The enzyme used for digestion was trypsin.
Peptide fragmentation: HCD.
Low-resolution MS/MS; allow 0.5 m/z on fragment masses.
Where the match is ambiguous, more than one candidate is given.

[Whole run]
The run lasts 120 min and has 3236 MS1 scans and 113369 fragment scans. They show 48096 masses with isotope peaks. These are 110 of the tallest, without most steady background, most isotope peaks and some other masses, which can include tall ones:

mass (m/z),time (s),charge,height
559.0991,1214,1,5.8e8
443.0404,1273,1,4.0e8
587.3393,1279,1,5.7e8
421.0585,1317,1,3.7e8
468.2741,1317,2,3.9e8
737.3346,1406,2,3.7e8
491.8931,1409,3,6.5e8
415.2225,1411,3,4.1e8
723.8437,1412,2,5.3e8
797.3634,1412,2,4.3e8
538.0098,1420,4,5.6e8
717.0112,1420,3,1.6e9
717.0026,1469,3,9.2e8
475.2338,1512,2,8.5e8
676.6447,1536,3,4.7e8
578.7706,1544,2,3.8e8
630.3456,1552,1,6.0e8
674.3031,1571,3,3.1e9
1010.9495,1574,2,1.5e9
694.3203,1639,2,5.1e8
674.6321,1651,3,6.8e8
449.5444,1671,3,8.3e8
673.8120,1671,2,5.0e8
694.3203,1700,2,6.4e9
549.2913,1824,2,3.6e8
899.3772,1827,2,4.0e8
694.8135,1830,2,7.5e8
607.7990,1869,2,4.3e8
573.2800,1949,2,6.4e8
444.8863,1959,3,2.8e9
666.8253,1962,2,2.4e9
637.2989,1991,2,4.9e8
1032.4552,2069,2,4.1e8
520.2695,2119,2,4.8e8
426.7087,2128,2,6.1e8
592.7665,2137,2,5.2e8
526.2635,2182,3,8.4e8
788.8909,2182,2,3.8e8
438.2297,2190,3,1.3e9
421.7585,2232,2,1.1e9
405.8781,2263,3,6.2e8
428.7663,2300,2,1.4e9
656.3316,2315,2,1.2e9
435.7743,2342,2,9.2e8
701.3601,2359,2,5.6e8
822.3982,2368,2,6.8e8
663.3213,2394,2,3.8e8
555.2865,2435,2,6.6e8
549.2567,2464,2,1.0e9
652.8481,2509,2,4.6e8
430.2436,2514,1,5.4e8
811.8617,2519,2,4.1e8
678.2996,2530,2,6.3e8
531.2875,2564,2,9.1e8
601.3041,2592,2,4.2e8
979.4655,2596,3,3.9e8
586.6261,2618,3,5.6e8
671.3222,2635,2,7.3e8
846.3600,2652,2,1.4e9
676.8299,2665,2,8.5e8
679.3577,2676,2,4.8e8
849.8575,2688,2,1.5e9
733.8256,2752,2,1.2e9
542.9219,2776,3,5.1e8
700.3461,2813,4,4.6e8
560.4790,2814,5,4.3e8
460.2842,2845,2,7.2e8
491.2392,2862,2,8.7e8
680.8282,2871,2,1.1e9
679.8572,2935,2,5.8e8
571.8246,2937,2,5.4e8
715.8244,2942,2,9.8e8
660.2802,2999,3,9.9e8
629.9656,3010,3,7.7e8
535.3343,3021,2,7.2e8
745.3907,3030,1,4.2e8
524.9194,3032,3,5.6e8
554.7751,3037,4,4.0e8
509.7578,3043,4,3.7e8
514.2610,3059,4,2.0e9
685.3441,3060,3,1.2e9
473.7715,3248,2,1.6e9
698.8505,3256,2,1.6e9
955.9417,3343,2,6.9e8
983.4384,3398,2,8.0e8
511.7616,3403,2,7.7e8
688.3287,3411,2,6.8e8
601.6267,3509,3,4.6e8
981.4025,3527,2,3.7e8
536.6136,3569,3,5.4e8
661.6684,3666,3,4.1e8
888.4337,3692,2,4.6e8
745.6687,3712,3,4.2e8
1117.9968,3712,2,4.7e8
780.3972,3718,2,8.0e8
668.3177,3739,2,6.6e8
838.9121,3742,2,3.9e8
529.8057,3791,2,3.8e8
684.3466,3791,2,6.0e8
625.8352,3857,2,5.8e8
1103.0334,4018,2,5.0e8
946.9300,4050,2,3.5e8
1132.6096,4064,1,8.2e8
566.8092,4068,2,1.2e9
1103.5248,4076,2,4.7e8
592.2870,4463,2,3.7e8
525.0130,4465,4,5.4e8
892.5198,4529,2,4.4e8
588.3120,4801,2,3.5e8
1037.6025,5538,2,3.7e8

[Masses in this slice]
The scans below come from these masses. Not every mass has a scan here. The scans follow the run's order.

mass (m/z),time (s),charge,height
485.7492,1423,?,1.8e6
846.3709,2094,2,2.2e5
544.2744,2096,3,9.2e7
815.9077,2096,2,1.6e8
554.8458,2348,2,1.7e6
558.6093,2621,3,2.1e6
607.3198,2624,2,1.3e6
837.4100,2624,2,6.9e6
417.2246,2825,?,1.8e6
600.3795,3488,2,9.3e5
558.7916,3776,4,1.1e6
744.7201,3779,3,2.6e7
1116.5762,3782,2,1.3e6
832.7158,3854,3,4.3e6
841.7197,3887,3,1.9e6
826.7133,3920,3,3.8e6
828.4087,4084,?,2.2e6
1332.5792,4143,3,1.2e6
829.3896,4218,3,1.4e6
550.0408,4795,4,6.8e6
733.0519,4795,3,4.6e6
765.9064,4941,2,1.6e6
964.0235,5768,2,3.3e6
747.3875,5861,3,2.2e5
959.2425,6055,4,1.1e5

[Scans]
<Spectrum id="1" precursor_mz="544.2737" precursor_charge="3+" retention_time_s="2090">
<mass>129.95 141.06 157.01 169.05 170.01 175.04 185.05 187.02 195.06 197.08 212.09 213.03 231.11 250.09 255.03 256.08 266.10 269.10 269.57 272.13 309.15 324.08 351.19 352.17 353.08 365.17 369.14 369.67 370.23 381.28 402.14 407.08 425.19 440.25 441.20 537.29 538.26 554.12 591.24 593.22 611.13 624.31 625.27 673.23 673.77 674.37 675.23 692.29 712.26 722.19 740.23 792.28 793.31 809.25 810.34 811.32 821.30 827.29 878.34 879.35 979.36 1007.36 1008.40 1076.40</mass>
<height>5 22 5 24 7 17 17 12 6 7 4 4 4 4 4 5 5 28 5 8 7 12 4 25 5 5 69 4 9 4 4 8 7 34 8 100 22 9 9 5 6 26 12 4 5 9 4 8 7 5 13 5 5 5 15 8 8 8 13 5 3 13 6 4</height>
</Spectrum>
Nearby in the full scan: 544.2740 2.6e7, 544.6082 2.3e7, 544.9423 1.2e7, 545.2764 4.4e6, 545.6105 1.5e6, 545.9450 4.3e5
Possible peptides:
#1 VPAPPETEGESPAPPR - near certain
Annotation: 157.01 -> y1-H2O | 169.05 -> a2 | 175.04 -> y1 | 185.05 -> y3 2+ | 197.08 -> b2 | 250.09 -> b3-H2O | 255.03 -> y2-NH3 | 269.10 -> y5 2+ | 272.13 -> y2 | 351.19 -> y3-H2O | 352.17 -> y3-NH3 | 353.08 -> y3-NH3 M+1 | 365.17 -> b4 | 369.14 -> y3 | 402.14 -> b8-H2O 2+ | 440.25 -> y4 | 441.20 -> y4 M+1 | 537.29 -> y5 | 538.26 -> y5 M+1 | 591.24 -> b6 | 624.31 -> y6 | 625.27 -> y6 M+1 | 674.37 -> b7-H2O | 675.23 -> b7-H2O M+1 | 692.29 -> b7 | 792.28 -> y8-H2O | 810.34 -> y8 | 811.32 -> y8 M+1 | 821.30 -> b8 | 878.34 -> b9 | 879.35 -> b9 M+1 | 1007.36 -> b10 | 1008.40 -> b10 M+1 | 1076.40 -> b11-H2O

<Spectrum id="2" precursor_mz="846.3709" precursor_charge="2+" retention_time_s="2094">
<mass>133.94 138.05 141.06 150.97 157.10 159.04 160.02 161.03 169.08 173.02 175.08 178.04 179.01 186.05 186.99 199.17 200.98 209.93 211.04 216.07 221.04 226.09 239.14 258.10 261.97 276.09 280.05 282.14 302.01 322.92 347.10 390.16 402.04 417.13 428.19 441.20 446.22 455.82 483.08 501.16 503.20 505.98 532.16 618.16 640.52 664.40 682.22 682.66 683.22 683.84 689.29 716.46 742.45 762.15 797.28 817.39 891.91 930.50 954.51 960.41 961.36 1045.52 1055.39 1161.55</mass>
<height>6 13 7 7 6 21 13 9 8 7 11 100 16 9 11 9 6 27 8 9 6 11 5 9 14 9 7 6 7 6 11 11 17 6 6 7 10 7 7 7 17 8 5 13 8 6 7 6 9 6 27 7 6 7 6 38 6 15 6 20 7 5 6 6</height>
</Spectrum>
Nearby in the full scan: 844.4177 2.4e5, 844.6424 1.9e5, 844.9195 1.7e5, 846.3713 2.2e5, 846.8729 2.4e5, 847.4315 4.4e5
Possible peptides:
#1 DGEDDDDIKADITNR - near certain
Annotation: 157.10 -> y1-H2O | 173.02 -> b2 | 175.08 -> y1 | 302.01 -> b3 | 390.16 -> y3 | 417.13 -> b4 | 503.20 -> y4 | 532.16 -> b5 | 618.16 -> y5 | 689.29 -> y6 | 762.15 -> b7 | 817.39 -> y7 | 930.50 -> y8 | 1045.52 -> y9

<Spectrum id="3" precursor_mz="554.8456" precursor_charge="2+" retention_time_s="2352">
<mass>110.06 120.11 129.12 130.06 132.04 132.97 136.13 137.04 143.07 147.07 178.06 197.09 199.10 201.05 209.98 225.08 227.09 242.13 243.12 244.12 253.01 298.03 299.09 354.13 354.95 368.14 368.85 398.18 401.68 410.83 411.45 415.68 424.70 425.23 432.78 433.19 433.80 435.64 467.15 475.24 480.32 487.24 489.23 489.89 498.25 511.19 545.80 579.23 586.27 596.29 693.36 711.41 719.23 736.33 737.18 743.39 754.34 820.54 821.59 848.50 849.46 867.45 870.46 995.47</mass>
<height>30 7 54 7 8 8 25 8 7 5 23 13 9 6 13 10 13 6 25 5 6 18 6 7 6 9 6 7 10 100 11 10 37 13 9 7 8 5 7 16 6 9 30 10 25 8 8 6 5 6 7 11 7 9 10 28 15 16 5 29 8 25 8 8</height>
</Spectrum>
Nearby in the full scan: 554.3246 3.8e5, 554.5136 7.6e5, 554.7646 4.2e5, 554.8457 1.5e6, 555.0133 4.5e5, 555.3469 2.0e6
Possible peptides:
#1 QLLQLPQRL - likely
#2 IKLFNFAKK - long shot
Annotation, assuming the first: 132.04 -> y1 | 225.08 -> b2-NH3 | 242.13 -> b2 | 398.18 -> y3-H2O | 489.23 -> b8 2+ | 545.80 -> p-H2O 2+ | 579.23 -> b5-NH3 | 596.29 -> b5 | 693.36 -> b6 | 754.34 -> y6 | 867.45 -> y7

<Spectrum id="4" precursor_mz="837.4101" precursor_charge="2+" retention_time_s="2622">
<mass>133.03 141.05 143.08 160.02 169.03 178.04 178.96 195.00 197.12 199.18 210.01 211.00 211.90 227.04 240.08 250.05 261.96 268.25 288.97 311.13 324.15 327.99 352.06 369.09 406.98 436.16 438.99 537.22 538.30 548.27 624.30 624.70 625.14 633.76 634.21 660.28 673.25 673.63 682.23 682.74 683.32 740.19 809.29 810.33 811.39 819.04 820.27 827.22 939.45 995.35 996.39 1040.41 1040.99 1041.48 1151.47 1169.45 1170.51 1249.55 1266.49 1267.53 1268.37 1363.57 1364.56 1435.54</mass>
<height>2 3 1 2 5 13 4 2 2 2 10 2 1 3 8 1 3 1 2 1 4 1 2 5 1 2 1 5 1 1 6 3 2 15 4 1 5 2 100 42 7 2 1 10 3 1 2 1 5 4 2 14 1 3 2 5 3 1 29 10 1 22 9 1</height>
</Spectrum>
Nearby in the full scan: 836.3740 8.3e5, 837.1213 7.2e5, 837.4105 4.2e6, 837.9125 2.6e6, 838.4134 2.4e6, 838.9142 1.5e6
Relative to scan 1, the neutral mass is about 43.01 Da heavier. Recurring here: that scan's y3, y5, y6 and y8. Moved by the same mass: that scan's b2 to 240.08, b6 to 634.21.
Possible peptides:
#1 [Carbamyl]-VPAPPETEGESPAPPR - very likely
Annotation: 240.08 -> b2 | 369.09 -> y3 | 537.22 -> y5 | 538.30 -> y5 M+1 | 624.30 -> y6 | 624.70 -> y12-H2O 2+ | 633.76 -> y12 2+ | 634.21 -> b6 | 673.25 -> y13-H2O 2+ | 682.23 -> y13 2+ | 810.33 -> y8 | 811.39 -> y8 M+1 | 939.45 -> y9 | 1040.41 -> y10 | 1169.45 -> y11 | 1170.51 -> y11 M+1 | 1266.49 -> y12 | 1267.53 -> y12 M+1 | 1363.57 -> y13 | 1364.56 -> y13 M+1

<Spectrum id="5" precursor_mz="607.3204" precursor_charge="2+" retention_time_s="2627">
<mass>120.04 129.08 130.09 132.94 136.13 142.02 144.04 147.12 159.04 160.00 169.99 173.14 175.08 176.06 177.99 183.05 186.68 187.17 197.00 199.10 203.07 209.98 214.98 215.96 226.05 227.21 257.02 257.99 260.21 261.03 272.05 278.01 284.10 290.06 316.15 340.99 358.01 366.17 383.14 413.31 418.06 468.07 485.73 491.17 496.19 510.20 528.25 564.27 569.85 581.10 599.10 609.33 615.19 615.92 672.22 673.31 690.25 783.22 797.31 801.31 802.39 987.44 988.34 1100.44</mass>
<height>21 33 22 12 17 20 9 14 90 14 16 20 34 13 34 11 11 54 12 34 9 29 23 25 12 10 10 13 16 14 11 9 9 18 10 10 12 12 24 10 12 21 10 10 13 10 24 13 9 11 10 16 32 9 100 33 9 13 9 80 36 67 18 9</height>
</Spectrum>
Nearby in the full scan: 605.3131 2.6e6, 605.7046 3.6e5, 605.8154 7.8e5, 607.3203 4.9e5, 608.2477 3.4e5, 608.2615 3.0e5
Possible peptides:
#1 LLWEGSGAPQR - near certain
Annotation: 159.04 -> immonium W | 175.08 -> y1 | 199.10 -> a2 | 383.14 -> y3-NH3 | 413.31 -> b3 | 528.25 -> y5 | 615.19 -> y6 | 672.22 -> y7 | 673.31 -> y7 M+1 | 801.31 -> y8 | 802.39 -> y8 M+1 | 987.44 -> y9 | 988.34 -> y9 M+1 | 1100.44 -> y10

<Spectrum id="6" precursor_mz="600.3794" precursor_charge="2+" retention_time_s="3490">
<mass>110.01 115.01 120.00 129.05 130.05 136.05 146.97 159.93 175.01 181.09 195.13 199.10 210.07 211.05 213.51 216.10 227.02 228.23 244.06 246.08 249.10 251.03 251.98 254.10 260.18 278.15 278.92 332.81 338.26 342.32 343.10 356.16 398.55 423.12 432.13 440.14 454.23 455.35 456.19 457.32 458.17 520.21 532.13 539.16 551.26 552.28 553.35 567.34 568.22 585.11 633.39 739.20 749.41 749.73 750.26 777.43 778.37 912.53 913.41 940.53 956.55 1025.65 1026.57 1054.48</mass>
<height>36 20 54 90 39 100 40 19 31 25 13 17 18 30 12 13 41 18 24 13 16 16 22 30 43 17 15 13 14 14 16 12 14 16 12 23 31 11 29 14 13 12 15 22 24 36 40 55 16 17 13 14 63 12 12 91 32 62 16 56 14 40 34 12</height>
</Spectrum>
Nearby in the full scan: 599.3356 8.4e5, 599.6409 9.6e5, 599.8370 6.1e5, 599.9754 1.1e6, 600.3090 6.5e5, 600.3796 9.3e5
Possible peptides:
#1 SRPILPIYLK - near certain
Annotation: 129.05 -> y1-H2O | 136.05 -> immonium Y | 146.97 -> y1 | 216.10 -> a2 | 227.02 -> b2-NH3 | 244.06 -> b2 | 260.18 -> y2 | 332.81 -> b6 2+ | 423.12 -> y3 | 454.23 -> b4 | 455.35 -> b4 M+1 | 567.34 -> b5 | 568.22 -> b5 M+1 | 633.39 -> y5 | 777.43 -> b7 | 778.37 -> b7 M+1 | 940.53 -> b8 | 956.55 -> y8

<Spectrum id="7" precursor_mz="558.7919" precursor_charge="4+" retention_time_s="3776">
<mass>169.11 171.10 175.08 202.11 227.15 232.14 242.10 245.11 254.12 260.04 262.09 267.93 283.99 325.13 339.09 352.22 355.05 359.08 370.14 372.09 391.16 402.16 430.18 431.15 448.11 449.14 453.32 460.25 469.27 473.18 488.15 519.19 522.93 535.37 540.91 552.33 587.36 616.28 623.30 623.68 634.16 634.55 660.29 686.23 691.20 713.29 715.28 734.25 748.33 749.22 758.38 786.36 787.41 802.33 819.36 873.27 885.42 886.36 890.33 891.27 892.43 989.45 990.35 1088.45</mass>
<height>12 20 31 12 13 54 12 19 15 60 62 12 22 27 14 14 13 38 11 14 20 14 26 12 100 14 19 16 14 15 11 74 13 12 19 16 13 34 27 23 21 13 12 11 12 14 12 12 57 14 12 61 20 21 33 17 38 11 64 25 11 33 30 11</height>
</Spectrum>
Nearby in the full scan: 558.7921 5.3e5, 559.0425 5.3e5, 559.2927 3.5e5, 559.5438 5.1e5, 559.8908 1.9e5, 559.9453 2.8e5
Possible peptides:
#1 GLKPGVAYVVC[Carbamidomethyl]VVAANDAGESR - near certain
Annotation: 171.10 -> b2 | 175.08 -> y1 | 227.15 -> b5 2+ | 245.11 -> y2-NH3 | 260.04 -> y5 2+ | 262.09 -> y2 | 391.16 -> y3 | 430.18 -> y4-H2O | 448.11 -> y4 | 449.14 -> y4 M+1 | 453.32 -> b5 | 519.19 -> y5 | 552.33 -> b6 | 623.30 -> b7 | 634.16 -> y6 | 748.33 -> y7 | 749.22 -> y7 M+1 | 758.38 -> a8 | 786.36 -> b8 | 787.41 -> b8 M+1 | 819.36 -> y8 | 873.27 -> y9-NH3 | 885.42 -> b9 | 886.36 -> b9 M+1 | 890.33 -> y9 | 891.27 -> y9 M+1 | 989.45 -> y10 | 1088.45 -> y11

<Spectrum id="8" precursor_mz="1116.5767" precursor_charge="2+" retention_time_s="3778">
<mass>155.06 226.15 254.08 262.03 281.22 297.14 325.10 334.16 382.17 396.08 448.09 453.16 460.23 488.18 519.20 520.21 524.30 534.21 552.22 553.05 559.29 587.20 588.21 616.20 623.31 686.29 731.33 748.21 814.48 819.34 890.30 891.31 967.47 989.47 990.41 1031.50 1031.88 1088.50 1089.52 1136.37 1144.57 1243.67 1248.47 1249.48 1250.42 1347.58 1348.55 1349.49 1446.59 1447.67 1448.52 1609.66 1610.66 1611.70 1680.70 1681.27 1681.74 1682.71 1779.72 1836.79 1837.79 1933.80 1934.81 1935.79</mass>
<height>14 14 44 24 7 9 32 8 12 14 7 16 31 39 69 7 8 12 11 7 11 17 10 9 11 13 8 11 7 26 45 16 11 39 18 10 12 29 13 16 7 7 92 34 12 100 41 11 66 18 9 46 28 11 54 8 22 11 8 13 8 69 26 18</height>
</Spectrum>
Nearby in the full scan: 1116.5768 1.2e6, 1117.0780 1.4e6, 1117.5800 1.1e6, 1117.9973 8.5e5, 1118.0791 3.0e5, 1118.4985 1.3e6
The same neutral mass as scan 7, in a different charge state and at about the same time. The peaks in common include that scan's y2, y4, y5, y7, y8, y9, y10 and y11.
Possible peptides:
#1 GLKPGVAYVVC[Carbamidomethyl]VVAANDAGESR - near certain
Annotation: 262.03 -> y2 | 281.22 -> b3-H2O | 396.08 -> b4 | 448.09 -> y4 | 453.16 -> b5 | 519.20 -> y5 | 520.21 -> y5 M+1 | 524.30 -> a6 | 534.21 -> b6-H2O | 552.22 -> b6 | 616.20 -> y6-H2O | 623.31 -> b7 | 748.21 -> y7 | 819.34 -> y8 | 890.30 -> y9 | 891.31 -> y9 M+1 | 967.47 -> b10-NH3 | 989.47 -> y10 | 990.41 -> y10 M+1 | 1031.50 -> y20 2+ | 1088.50 -> y11 | 1089.52 -> y11 M+1 | 1144.57 -> b11 | 1243.67 -> b12 | 1248.47 -> y12 | 1249.48 -> y12 M+1 | 1347.58 -> y13 | 1348.55 -> y13 M+1 | 1446.59 -> y14 | 1447.67 -> y14 M+1 | 1609.66 -> y15 | 1610.66 -> y15 M+1 | 1680.70 -> y16 | 1779.72 -> y17 | 1836.79 -> y18 | 1837.79 -> y18 M+1 | 1933.80 -> y19 | 1934.81 -> y19 M+1

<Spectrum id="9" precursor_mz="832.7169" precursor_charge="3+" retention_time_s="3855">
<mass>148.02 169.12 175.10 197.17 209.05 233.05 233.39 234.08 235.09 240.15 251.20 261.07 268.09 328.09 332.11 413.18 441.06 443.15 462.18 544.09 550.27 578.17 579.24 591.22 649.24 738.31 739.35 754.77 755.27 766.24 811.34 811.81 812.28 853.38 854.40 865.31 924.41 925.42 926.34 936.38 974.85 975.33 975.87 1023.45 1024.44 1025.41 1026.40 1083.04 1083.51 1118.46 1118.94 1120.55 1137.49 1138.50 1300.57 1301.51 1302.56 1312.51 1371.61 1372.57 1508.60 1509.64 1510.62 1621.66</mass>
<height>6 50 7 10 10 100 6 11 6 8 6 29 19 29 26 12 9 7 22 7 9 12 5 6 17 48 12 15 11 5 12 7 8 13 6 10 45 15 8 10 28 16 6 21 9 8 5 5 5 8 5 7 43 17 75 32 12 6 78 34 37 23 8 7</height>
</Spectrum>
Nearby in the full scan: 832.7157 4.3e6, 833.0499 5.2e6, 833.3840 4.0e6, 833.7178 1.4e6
Possible peptides:
#1 M[Oxidation]IATDPDDIHAYNVADFESLSR - near certain
Annotation: 175.10 -> y1 | 233.05 -> a2 | 261.07 -> b2 | 332.11 -> b3 | 462.18 -> y4 | 591.22 -> y5 | 738.31 -> y6 | 739.35 -> y6 M+1 | 754.77 -> y13 2+ | 811.34 -> y14 2+ | 853.38 -> y7 | 854.40 -> y7 M+1 | 924.41 -> y8 | 925.42 -> y8 M+1 | 974.85 -> y17 2+ | 1023.45 -> y9 | 1024.44 -> y9 M+1 | 1083.04 -> y19 2+ | 1118.94 -> y20 2+ | 1120.55 -> y10-NH3 | 1137.49 -> y10 | 1138.50 -> y10 M+1 | 1300.57 -> y11 | 1301.51 -> y11 M+1 | 1371.61 -> y12 | 1372.57 -> y12 M+1 | 1508.60 -> y13 | 1509.64 -> y13 M+1 | 1621.66 -> y14

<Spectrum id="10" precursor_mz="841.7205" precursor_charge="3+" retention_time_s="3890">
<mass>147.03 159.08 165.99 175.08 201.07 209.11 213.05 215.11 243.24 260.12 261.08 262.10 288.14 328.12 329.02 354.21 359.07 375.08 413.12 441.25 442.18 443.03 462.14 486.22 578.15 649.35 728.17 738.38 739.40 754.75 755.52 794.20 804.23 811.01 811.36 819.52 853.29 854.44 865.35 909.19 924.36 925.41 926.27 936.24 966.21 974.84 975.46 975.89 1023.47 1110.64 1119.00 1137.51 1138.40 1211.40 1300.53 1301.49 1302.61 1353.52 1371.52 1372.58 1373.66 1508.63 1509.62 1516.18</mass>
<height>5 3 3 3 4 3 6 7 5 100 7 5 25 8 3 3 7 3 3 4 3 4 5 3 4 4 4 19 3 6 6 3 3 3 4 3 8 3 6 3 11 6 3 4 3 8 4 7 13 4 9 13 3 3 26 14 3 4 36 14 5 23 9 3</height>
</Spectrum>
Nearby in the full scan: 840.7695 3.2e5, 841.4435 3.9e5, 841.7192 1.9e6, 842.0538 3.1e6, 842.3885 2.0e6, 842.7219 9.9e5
Compared with scan 9, the neutral mass is about 27.01 Da heavier. The peaks in common include that scan's y10, y11, y12, y13, y13 2+, y14 2+, y17 2+ and y20 2+. Moved by the same mass: that scan's b2 to 288.14, b3 to 359.07.
Possible peptides:
#1 [Carbamyl]-MIATDPDDIHAYNVADFESLSR - very likely
Annotation: 147.03 -> a1 | 260.12 -> a2 | 288.14 -> b2 | 359.07 -> b3 | 375.08 -> y3 | 462.14 -> y4 | 738.38 -> y6 | 739.40 -> y6 M+1 | 754.75 -> y13 2+ | 811.36 -> y14 2+ | 853.29 -> y7 | 854.44 -> y7 M+1 | 924.36 -> y8 | 925.41 -> y8 M+1 | 974.84 -> y17 2+ | 1023.47 -> y9 | 1119.00 -> y20 2+ | 1137.51 -> y10 | 1138.40 -> y10 M+1 | 1300.53 -> y11 | 1301.49 -> y11 M+1 | 1353.52 -> y12-H2O | 1371.52 -> y12 | 1372.58 -> y12 M+1 | 1508.63 -> y13 | 1509.62 -> y13 M+1

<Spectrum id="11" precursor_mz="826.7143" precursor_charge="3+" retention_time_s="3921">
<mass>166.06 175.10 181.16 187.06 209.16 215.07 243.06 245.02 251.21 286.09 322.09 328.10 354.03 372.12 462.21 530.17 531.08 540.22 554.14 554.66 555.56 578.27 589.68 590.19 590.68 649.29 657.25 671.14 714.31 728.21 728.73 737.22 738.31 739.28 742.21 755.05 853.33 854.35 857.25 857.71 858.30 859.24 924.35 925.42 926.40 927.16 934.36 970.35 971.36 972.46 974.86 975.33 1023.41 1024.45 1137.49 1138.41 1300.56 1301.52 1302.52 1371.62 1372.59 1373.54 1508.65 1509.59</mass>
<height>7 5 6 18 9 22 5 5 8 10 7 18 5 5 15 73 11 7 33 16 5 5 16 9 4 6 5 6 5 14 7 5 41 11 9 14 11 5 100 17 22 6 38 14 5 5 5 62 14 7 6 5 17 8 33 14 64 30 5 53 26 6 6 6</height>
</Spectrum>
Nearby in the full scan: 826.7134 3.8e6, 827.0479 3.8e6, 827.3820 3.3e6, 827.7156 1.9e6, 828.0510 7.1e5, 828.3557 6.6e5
Compared with scan 9, the neutral mass is about 18.01 Da lighter. Shared peaks include scan 9's y8, y9, y10, y11, y12, y13, y13 2+ and y17 2+.
Possible peptides:
#1 M[Oxidation]IATD[Dehydrated]PDDIHAYNVADFESLSR - likely
#2 M[Oxidation]IAT[Dehydrated]DPDDIHAYNVADFESLSR - long shot
Annotation, assuming the first: 175.10 -> y1 | 243.06 -> b2-H2O | 245.02 -> y2-NH3 | 462.21 -> y4 | 530.17 -> b5 | 531.08 -> b5 M+1 | 554.14 -> b10 2+ | 589.68 -> b11 2+ | 671.14 -> b12 2+ | 714.31 -> a7 | 728.21 -> b13 2+ | 738.31 -> y6 | 739.28 -> y6 M+1 | 742.21 -> b7 | 755.05 -> y13 2+ | 853.33 -> y7 | 854.35 -> y7 M+1 | 857.25 -> b8 | 924.35 -> y8 | 925.42 -> y8 M+1 | 970.35 -> b9 | 971.36 -> b9 M+1 | 974.86 -> y17 2+ | 1023.41 -> y9 | 1024.45 -> y9 M+1 | 1137.49 -> y10 | 1138.41 -> y10 M+1 | 1300.56 -> y11 | 1301.52 -> y11 M+1 | 1371.62 -> y12 | 1372.59 -> y12 M+1 | 1508.65 -> y13 | 1509.59 -> y13 M+1

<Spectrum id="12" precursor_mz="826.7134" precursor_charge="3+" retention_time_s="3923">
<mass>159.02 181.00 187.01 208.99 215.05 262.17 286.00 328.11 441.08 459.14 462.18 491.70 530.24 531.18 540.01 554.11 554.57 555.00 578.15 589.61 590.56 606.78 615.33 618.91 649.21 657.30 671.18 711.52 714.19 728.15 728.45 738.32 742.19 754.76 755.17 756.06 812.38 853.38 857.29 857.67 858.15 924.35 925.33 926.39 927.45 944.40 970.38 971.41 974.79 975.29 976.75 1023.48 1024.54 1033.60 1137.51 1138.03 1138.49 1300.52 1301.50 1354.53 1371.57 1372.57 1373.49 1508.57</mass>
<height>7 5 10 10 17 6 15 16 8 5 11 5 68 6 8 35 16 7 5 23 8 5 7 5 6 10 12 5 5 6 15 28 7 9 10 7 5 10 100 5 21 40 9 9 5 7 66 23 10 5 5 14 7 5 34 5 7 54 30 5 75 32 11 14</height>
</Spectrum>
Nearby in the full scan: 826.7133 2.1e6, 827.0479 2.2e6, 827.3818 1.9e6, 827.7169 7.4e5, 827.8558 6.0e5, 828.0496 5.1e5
Compared with scan 9, this peptide measures about 18.01 Da lighter. The peaks in common include scan 9's y8, y9, y10, y11, y12, y13, y13 2+ and y17 2+.
Possible peptides:
#1 M[Oxidation]IATD[Dehydrated]PDDIHAYNVADFESLSR - likely
#2 M[Oxidation]IAT[Dehydrated]DPDDIHAYNVADFESLSR - long shot
Annotation, assuming the first: 262.17 -> y2 | 462.18 -> y4 | 530.24 -> b5 | 531.18 -> b5 M+1 | 554.11 -> b10 2+ | 589.61 -> b11 2+ | 671.18 -> b12 2+ | 728.45 -> b13 2+ | 738.32 -> y6 | 742.19 -> b7 | 755.17 -> y13 2+ | 853.38 -> y7 | 857.29 -> b8 | 924.35 -> y8 | 925.33 -> y8 M+1 | 926.39 -> y16 2+ | 944.40 -> b17 2+ | 970.38 -> b9 | 971.41 -> b9 M+1 | 974.79 -> y17 2+ | 1023.48 -> y9 | 1024.54 -> y9 M+1 | 1137.51 -> y10 | 1300.52 -> y11 | 1301.50 -> y11 M+1 | 1354.53 -> y12-NH3 | 1371.57 -> y12 | 1372.57 -> y12 M+1 | 1508.57 -> y13

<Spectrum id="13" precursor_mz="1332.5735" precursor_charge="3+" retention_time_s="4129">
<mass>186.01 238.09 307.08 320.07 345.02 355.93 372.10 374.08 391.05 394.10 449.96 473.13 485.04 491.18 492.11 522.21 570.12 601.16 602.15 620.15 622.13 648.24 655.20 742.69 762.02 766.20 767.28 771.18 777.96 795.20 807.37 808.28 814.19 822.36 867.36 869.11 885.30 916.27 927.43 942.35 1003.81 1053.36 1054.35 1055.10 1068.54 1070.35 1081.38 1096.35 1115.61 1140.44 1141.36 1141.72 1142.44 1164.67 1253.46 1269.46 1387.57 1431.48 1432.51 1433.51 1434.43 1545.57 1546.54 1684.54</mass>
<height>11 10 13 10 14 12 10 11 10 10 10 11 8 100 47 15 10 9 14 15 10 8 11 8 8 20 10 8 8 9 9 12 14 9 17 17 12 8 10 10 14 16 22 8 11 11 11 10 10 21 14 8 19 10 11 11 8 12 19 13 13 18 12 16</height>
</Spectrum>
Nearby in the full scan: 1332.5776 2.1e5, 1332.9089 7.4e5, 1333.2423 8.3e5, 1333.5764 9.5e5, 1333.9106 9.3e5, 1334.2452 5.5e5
Possible peptides:
#1 ADPSAQTGIC[Carbamidomethyl]M[Carbamidomethyl]AVEGDNC[Carbamidomethyl]VFDGVIYQSGETFQPSC[Carbamidomethyl]K - long shot
#2 ADPSAQTGIC[Carbamidomethyl]MAVE[Carbamidomethyl]GDNC[Carbamidomethyl]VFDGVIYQSGETFQPSC[Carbamidomethyl]K - long shot
Annotation, assuming the first: 307.08 -> y2 | 394.10 -> y3 | 473.13 -> y4-H2O | 491.18 -> y4 | 570.12 -> b6 | 601.16 -> y5-H2O | 602.15 -> y5-NH3 | 766.20 -> y6 | 767.28 -> y6 M+1 | 822.36 -> y14 2+ | 867.36 -> y7 | 1053.36 -> y9 | 1140.44 -> y10 | 1141.36 -> y10 M+1 | 1431.48 -> y12 | 1545.57 -> b15 | 1546.54 -> b15 M+1

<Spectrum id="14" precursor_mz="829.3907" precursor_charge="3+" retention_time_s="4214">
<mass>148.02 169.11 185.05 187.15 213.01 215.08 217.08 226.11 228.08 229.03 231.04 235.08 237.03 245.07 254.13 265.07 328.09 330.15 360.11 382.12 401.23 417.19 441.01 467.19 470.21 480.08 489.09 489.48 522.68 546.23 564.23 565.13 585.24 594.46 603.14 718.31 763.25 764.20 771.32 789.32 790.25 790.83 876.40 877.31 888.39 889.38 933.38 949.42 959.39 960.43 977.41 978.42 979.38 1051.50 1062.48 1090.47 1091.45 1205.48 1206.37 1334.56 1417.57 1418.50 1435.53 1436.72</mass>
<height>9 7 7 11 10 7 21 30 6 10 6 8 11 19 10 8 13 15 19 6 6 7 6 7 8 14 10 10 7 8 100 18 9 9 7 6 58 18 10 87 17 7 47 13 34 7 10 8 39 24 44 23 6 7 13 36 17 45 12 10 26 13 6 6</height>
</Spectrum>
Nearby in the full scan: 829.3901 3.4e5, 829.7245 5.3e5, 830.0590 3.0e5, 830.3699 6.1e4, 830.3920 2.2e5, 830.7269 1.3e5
Possible peptides:
#1 RPC[Carbamidomethyl]FSDLTLDETYVPKPFDGE - near certain
Annotation: 148.02 -> y1 | 226.11 -> a2 | 237.03 -> b2-NH3 | 254.13 -> b2 | 382.12 -> b6 2+ | 467.19 -> y4 | 489.09 -> b8 2+ | 564.23 -> y5 | 565.13 -> y5 M+1 | 594.46 -> b10-H2O 2+ | 603.14 -> b10 2+ | 718.31 -> b12 2+ | 763.25 -> b6 | 764.20 -> b6 M+1 | 771.32 -> y7-H2O | 789.32 -> y7 | 790.25 -> y7 M+1 | 790.83 -> b13-H2O 2+ | 876.40 -> b7 | 877.31 -> b7 M+1 | 888.39 -> y8 | 889.38 -> y8 M+1 | 949.42 -> a8 | 959.39 -> b8-H2O | 977.41 -> b8 | 978.42 -> b8 M+1 | 1051.50 -> y9 | 1062.48 -> a9 | 1090.47 -> b9 | 1091.45 -> b9 M+1 | 1205.48 -> b10 | 1206.37 -> b10 M+1 | 1334.56 -> b11 | 1417.57 -> b12-H2O | 1418.50 -> b12-H2O M+1 | 1435.53 -> b12 | 1436.72 -> b12 M+1

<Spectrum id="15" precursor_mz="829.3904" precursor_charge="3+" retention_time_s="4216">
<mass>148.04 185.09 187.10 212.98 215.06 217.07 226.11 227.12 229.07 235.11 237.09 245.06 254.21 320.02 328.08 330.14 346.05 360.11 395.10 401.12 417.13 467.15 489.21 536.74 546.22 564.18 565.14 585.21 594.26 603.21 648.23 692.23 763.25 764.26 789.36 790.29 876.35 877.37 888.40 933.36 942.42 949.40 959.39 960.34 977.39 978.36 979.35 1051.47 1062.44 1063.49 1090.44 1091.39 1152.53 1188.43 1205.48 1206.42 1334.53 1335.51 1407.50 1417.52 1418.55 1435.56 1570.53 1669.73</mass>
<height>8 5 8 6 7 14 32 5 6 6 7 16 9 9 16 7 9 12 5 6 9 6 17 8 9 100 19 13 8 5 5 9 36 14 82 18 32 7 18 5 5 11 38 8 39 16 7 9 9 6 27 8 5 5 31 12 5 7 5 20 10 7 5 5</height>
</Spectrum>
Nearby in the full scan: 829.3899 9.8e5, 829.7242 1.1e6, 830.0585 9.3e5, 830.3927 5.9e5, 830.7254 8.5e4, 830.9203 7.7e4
Same precursor as scan 14 and at about the same time. Shared peaks include scan 14's b11, b12, y1, y4, y5, y7, y8 and y9.
Possible peptides:
#1 RPC[Carbamidomethyl]FSDLTLDETYVPKPFDGE - near certain
Annotation: 148.04 -> y1 | 187.10 -> y2-H2O | 226.11 -> a2 | 237.09 -> b2-NH3 | 254.21 -> b2 | 320.02 -> y3 | 395.10 -> y7 2+ | 467.15 -> y4 | 489.21 -> b8 2+ | 546.22 -> y5-H2O or b9 2+ | 564.18 -> y5 | 565.14 -> y5 M+1 | 594.26 -> b10-H2O 2+ | 603.21 -> b10 2+ | 648.23 -> b5 | 692.23 -> y6 | 763.25 -> b6 | 764.26 -> b6 M+1 | 789.36 -> y7 | 790.29 -> y7 M+1 | 876.35 -> b7 | 877.37 -> b7 M+1 | 888.40 -> y8 | 949.40 -> a8 | 959.39 -> b8-H2O | 977.39 -> b8 | 978.36 -> b8 M+1 | 1051.47 -> y9 | 1062.44 -> a9 | 1090.44 -> b9 | 1091.39 -> b9 M+1 | 1152.53 -> y10 | 1188.43 -> b10-NH3 | 1205.48 -> b10 | 1206.42 -> b10 M+1 | 1334.53 -> b11 | 1417.52 -> b12-H2O | 1418.55 -> b12-H2O M+1 | 1435.56 -> b12

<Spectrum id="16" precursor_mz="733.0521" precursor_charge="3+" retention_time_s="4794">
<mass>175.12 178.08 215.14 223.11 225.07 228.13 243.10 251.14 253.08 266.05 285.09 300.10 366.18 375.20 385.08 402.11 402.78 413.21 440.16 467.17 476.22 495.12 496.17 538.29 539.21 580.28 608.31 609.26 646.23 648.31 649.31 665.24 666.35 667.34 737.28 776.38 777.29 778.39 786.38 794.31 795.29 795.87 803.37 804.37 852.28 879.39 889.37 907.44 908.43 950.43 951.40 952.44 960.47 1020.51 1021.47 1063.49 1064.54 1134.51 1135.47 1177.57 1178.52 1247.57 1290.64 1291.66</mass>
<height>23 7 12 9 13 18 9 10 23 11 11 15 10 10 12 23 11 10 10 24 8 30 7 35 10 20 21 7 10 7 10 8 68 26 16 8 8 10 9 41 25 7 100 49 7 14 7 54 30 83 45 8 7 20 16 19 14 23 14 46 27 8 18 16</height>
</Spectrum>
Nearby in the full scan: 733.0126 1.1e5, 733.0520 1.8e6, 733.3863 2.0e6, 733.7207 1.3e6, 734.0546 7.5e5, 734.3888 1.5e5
Possible peptides:
#1 LEDHLEGIINIFHQYSIR - near certain
Annotation: 175.12 -> y1 | 215.14 -> a2 | 225.07 -> b2-H2O | 243.10 -> b2 | 375.20 -> y3 | 467.17 -> a4 | 476.22 -> y7 2+ | 495.12 -> b4 | 496.17 -> b4 M+1 | 538.29 -> y4 | 539.21 -> y4 M+1 | 580.28 -> a5 or y9-H2O 2+ | 648.31 -> y5-H2O | 649.31 -> y5-NH3 | 666.35 -> y5 | 667.34 -> y5 M+1 | 737.28 -> b6 | 776.38 -> b7-H2O | 786.38 -> y6-NH3 or y13-H2O 2+ | 794.31 -> b7 | 795.87 -> y13 2+ | 803.37 -> y6 | 804.37 -> y6 M+1 | 852.28 -> y14 2+ | 879.39 -> a8 | 889.37 -> b8-H2O | 907.44 -> b8 | 908.43 -> b8 M+1 | 950.43 -> y7 | 951.40 -> y7 M+1 | 1020.51 -> b9 | 1021.47 -> b9 M+1 | 1063.49 -> y8 | 1064.54 -> y8 M+1 | 1134.51 -> b10 | 1135.47 -> b10 M+1 | 1177.57 -> y9 | 1178.52 -> y9 M+1 | 1247.57 -> b11 | 1290.64 -> y10 | 1291.66 -> y10 M+1

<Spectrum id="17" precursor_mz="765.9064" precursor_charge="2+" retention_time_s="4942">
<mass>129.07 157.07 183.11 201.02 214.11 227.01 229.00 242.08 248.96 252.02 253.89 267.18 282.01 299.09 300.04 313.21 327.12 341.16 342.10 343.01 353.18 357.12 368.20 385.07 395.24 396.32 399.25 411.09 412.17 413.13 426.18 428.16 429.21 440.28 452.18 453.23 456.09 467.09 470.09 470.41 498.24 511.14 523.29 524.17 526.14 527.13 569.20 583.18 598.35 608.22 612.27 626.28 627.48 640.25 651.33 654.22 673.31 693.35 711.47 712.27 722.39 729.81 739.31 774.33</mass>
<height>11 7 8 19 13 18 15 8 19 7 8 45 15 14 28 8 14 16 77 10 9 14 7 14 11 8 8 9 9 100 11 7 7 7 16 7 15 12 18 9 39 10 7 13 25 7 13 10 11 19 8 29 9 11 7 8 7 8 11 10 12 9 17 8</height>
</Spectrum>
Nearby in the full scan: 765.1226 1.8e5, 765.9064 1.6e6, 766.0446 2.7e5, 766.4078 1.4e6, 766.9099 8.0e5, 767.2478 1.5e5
Possible peptides:
#1 EVALGVGIPEDAIFT - near certain
Annotation: 201.02 -> a2 | 229.00 -> b2 | 267.18 -> y2 | 282.01 -> b3-H2O | 300.04 -> b3 | 385.07 -> a4 | 413.13 -> b4 | 452.18 -> b5-H2O | 453.23 -> b5-H2O M+1 | 470.09 -> b5 | 569.20 -> b6 | 608.22 -> b7-H2O | 626.28 -> b7 | 739.31 -> b8

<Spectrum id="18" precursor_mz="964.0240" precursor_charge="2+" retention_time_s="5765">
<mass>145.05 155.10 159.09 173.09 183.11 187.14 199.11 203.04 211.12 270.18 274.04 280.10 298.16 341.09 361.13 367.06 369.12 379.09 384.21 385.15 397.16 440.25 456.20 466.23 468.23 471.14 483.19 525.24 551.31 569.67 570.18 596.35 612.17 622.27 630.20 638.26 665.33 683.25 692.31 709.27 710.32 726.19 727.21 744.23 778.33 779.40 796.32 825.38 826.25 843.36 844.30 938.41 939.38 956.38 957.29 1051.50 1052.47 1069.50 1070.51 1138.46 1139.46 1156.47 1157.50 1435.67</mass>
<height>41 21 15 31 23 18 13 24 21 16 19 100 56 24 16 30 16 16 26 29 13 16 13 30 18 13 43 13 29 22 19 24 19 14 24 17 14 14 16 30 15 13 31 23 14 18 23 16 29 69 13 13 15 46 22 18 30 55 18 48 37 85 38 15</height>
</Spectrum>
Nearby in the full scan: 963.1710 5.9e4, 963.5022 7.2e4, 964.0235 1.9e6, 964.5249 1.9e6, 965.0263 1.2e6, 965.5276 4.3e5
Possible peptides:
#1 SGESPTANVLLSPLSVATAL - near certain
Annotation: 145.05 -> b2 | 203.04 -> y2 | 274.04 -> b3 | 361.13 -> b4 | 456.20 -> y5-H2O | 612.17 -> b7-H2O | 630.20 -> b7 | 726.19 -> b8-H2O | 727.21 -> b8-NH3 | 744.23 -> b8 | 825.38 -> b9-H2O | 826.25 -> b9-NH3 | 843.36 -> b9 | 844.30 -> b9 M+1 | 938.41 -> b10-H2O | 939.38 -> b10-NH3 | 956.38 -> b10 | 957.29 -> b10 M+1 | 1051.50 -> b11-H2O | 1052.47 -> b11-NH3 | 1069.50 -> b11 | 1070.51 -> b11 M+1 | 1138.46 -> b12-H2O | 1139.46 -> b12-H2O M+1 | 1156.47 -> b12 | 1157.50 -> b12 M+1 | 1435.67 -> b15-H2O

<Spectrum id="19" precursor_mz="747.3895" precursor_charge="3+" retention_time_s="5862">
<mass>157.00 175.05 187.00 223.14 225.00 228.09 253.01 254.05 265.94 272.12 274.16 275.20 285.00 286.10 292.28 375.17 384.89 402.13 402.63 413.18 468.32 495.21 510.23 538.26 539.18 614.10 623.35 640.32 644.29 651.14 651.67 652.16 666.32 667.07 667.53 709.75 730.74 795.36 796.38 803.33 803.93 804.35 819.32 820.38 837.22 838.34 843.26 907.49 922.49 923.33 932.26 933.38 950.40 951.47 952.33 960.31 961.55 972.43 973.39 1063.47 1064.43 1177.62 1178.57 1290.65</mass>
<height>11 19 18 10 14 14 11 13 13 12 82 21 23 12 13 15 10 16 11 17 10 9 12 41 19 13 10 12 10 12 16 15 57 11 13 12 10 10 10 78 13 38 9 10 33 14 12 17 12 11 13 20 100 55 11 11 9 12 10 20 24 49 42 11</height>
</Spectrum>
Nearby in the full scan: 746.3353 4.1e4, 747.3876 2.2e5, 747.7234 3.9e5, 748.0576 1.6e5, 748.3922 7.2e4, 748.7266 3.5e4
Relative to scan 16, this peptide measures about 43.01 Da heavier. The peaks in common include that scan's y1, y3, y4, y5 and y6. Shifted by that mass: that scan's b7 to 837.22.
Possible peptides:
#1 [Carbamyl]-LEDHLEGIINIFHQYSIR - likely
Annotation: 157.00 -> b1 | 175.05 -> y1 | 375.17 -> y3 | 402.13 -> y6 2+ | 538.26 -> y4 | 539.18 -> y4 M+1 | 614.10 -> y15 3+ | 651.14 -> b5 | 666.32 -> y5 | 730.74 -> y12 2+ | 795.36 -> y13 2+ | 803.33 -> y6 | 819.32 -> b7-H2O | 837.22 -> b7 | 838.34 -> b7 M+1 | 933.38 -> b15 2+ or y7-NH3 | 950.40 -> y7 or b8 | 1063.47 -> y8 or b9 | 1177.62 -> y9 or b10 | 1290.65 -> y10 or b11

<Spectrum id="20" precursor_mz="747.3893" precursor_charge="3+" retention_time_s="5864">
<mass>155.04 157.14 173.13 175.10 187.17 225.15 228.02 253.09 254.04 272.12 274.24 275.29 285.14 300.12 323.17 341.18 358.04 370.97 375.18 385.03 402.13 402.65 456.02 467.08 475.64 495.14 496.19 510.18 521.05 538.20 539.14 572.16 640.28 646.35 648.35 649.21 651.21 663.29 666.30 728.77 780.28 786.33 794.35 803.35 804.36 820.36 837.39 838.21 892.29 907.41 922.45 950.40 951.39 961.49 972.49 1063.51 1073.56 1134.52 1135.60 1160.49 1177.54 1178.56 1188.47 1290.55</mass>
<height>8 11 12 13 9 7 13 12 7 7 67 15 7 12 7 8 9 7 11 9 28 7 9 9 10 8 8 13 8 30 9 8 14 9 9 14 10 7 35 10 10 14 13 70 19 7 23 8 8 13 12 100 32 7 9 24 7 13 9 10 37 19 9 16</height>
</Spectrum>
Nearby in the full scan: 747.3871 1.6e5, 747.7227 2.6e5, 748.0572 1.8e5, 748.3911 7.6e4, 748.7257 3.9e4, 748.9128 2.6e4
Possible peptides:
#1 [Carbamyl]-LEDHLEGIINIFHQYSIR - toss-up
Annotation: 157.14 -> b1 | 175.10 -> y1 | 375.18 -> y3 | 402.13 -> y6 2+ | 475.64 -> b8 2+ or y7 2+ | 510.18 -> a4 | 538.20 -> y4 or b4 | 648.35 -> y5-H2O | 649.21 -> y5-NH3 | 651.21 -> b5 | 666.30 -> y5 | 780.28 -> b6 | 786.33 -> y6-NH3 or y13-H2O 2+ | 803.35 -> y6 | 804.36 -> y6 M+1 | 837.39 -> b7 | 838.21 -> b7 M+1 | 922.45 -> a8 | 950.40 -> y7 or b8 | 1063.51 -> y8 or b9 | 1160.49 -> y9-NH3 or b10-NH3 | 1177.54 -> y9 or b10 | 1290.55 -> y10 or b11

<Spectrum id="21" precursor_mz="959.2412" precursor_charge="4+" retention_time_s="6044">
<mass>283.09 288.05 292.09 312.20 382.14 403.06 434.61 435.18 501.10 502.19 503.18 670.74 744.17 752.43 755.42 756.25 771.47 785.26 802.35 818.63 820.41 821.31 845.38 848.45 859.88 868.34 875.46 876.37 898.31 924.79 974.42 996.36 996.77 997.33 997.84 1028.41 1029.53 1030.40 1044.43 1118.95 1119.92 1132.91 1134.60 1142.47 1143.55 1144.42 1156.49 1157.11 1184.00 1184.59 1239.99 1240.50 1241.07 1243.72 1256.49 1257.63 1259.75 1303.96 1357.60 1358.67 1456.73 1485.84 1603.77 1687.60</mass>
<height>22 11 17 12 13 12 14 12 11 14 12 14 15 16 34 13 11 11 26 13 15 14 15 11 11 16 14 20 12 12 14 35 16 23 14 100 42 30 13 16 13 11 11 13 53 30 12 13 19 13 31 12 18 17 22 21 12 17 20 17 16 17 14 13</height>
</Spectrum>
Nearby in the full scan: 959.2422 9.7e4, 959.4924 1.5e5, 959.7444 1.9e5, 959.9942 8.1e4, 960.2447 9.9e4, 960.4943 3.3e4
Possible peptides:
#1 VPGQPFELQFLVLENEYQVFVNSKPIC[Carbamidomethyl]QFAHR - near certain
Annotation: 312.20 -> y2 | 382.14 -> b4 | 755.42 -> b7 | 756.25 -> b7 M+1 | 802.35 -> y13 2+ | 868.34 -> b8 | 996.36 -> b9 | 1028.41 -> y8 | 1029.53 -> y8 M+1 | 1118.95 -> y18 2+ | 1143.55 -> b10 | 1144.42 -> b10 M+1 | 1156.49 -> y9 | 1184.00 -> y19 2+ | 1239.99 -> y20 2+ | 1243.72 -> y10 | 1256.49 -> b11 | 1257.63 -> b11 M+1 | 1357.60 -> y11 | 1358.67 -> y11 M+1 | 1456.73 -> y12 | 1603.77 -> y13

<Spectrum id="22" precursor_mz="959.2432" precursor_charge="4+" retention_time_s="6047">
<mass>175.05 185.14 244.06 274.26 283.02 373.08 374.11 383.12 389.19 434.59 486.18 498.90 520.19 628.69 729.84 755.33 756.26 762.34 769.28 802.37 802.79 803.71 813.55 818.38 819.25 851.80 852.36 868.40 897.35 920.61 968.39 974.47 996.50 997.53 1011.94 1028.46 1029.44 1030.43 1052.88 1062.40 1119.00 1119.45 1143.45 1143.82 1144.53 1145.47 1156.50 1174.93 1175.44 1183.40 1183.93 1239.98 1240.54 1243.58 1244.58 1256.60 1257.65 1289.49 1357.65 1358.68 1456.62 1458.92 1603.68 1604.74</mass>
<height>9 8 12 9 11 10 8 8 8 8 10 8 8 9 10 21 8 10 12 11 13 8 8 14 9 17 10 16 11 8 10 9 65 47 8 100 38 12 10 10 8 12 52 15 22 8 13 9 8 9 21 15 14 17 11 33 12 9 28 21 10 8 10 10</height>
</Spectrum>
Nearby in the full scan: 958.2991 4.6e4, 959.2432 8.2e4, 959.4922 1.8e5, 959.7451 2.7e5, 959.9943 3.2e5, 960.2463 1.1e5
Same precursor as scan 21 and at about the same time. Shared peaks include scan 21's y10, y11, y12, y13, y13 2+, y18 2+, y19 2+ and y20 2+.
Possible peptides:
#1 VPGQPFELQFLVLENEYQVFVNSKPIC[Carbamidomethyl]QFAHR - near certain
Annotation: 175.05 -> y1 | 383.12 -> y3 | 434.59 -> b8 2+ | 498.90 -> b9 2+ | 755.33 -> b7 | 756.26 -> b7 M+1 | 802.37 -> y13 2+ | 818.38 -> y6 | 819.25 -> y6 M+1 | 868.40 -> b8 | 996.50 -> b9 | 1028.46 -> y8 | 1029.44 -> y8 M+1 | 1062.40 -> y17 2+ | 1119.00 -> y18 2+ | 1143.45 -> b10 | 1156.50 -> y9 | 1183.93 -> y19 2+ | 1239.98 -> y20 2+ | 1243.58 -> y10 | 1244.58 -> y10 M+1 | 1256.60 -> b11 | 1257.65 -> b11 M+1 | 1289.49 -> y21 2+ | 1357.65 -> y11 | 1358.68 -> y11 M+1 | 1456.62 -> y12 | 1603.68 -> y13 | 1604.74 -> y26 2+

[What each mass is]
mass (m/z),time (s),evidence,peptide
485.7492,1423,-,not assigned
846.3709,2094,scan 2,DGEDDDDIKADITNR
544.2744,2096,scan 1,VPAPPETEGESPAPPR
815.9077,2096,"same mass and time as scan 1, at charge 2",VPAPPETEGESPAPPR
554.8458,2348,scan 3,QLLQLPQRL (uncertain)
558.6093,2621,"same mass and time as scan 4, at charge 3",[Carbamyl]-VPAPPETEGESPAPPR
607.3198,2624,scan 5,LLWEGSGAPQR
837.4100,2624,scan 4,[Carbamyl]-VPAPPETEGESPAPPR
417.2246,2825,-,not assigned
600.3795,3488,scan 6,SRPILPIYLK
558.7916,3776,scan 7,GLKPGVAYVVC[Carbamidomethyl]VVAANDAGESR
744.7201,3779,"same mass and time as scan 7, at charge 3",GLKPGVAYVVC[Carbamidomethyl]VVAANDAGESR
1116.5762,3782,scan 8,GLKPGVAYVVC[Carbamidomethyl]VVAANDAGESR
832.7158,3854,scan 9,M[Oxidation]IATDPDDIHAYNVADFESLSR
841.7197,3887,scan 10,[Carbamyl]-MIATDPDDIHAYNVADFESLSR
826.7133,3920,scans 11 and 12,M[Oxidation]IATD[Dehydrated]PDDIHAYNVADFESLSR (uncertain)
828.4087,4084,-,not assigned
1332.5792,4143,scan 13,ADPSAQTGIC[Carbamidomethyl]M[Carbamidomethyl]AVEGDNC[Carbamidomethyl]VFDGVIYQSGETFQPSC[Carbamidomethyl]K (only a guess)
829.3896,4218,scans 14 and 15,RPC[Carbamidomethyl]FSDLTLDETYVPKPFDGE
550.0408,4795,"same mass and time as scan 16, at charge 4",LEDHLEGIINIFHQYSIR
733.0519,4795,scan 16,LEDHLEGIINIFHQYSIR
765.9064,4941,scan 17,EVALGVGIPEDAIFT
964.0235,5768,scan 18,SGESPTANVLLSPLSVATAL
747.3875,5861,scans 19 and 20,[Carbamyl]-LEDHLEGIINIFHQYSIR (uncertain)
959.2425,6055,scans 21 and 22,VPGQPFELQFLVLENEYQVFVNSKPIC[Carbamidomethyl]QFAHR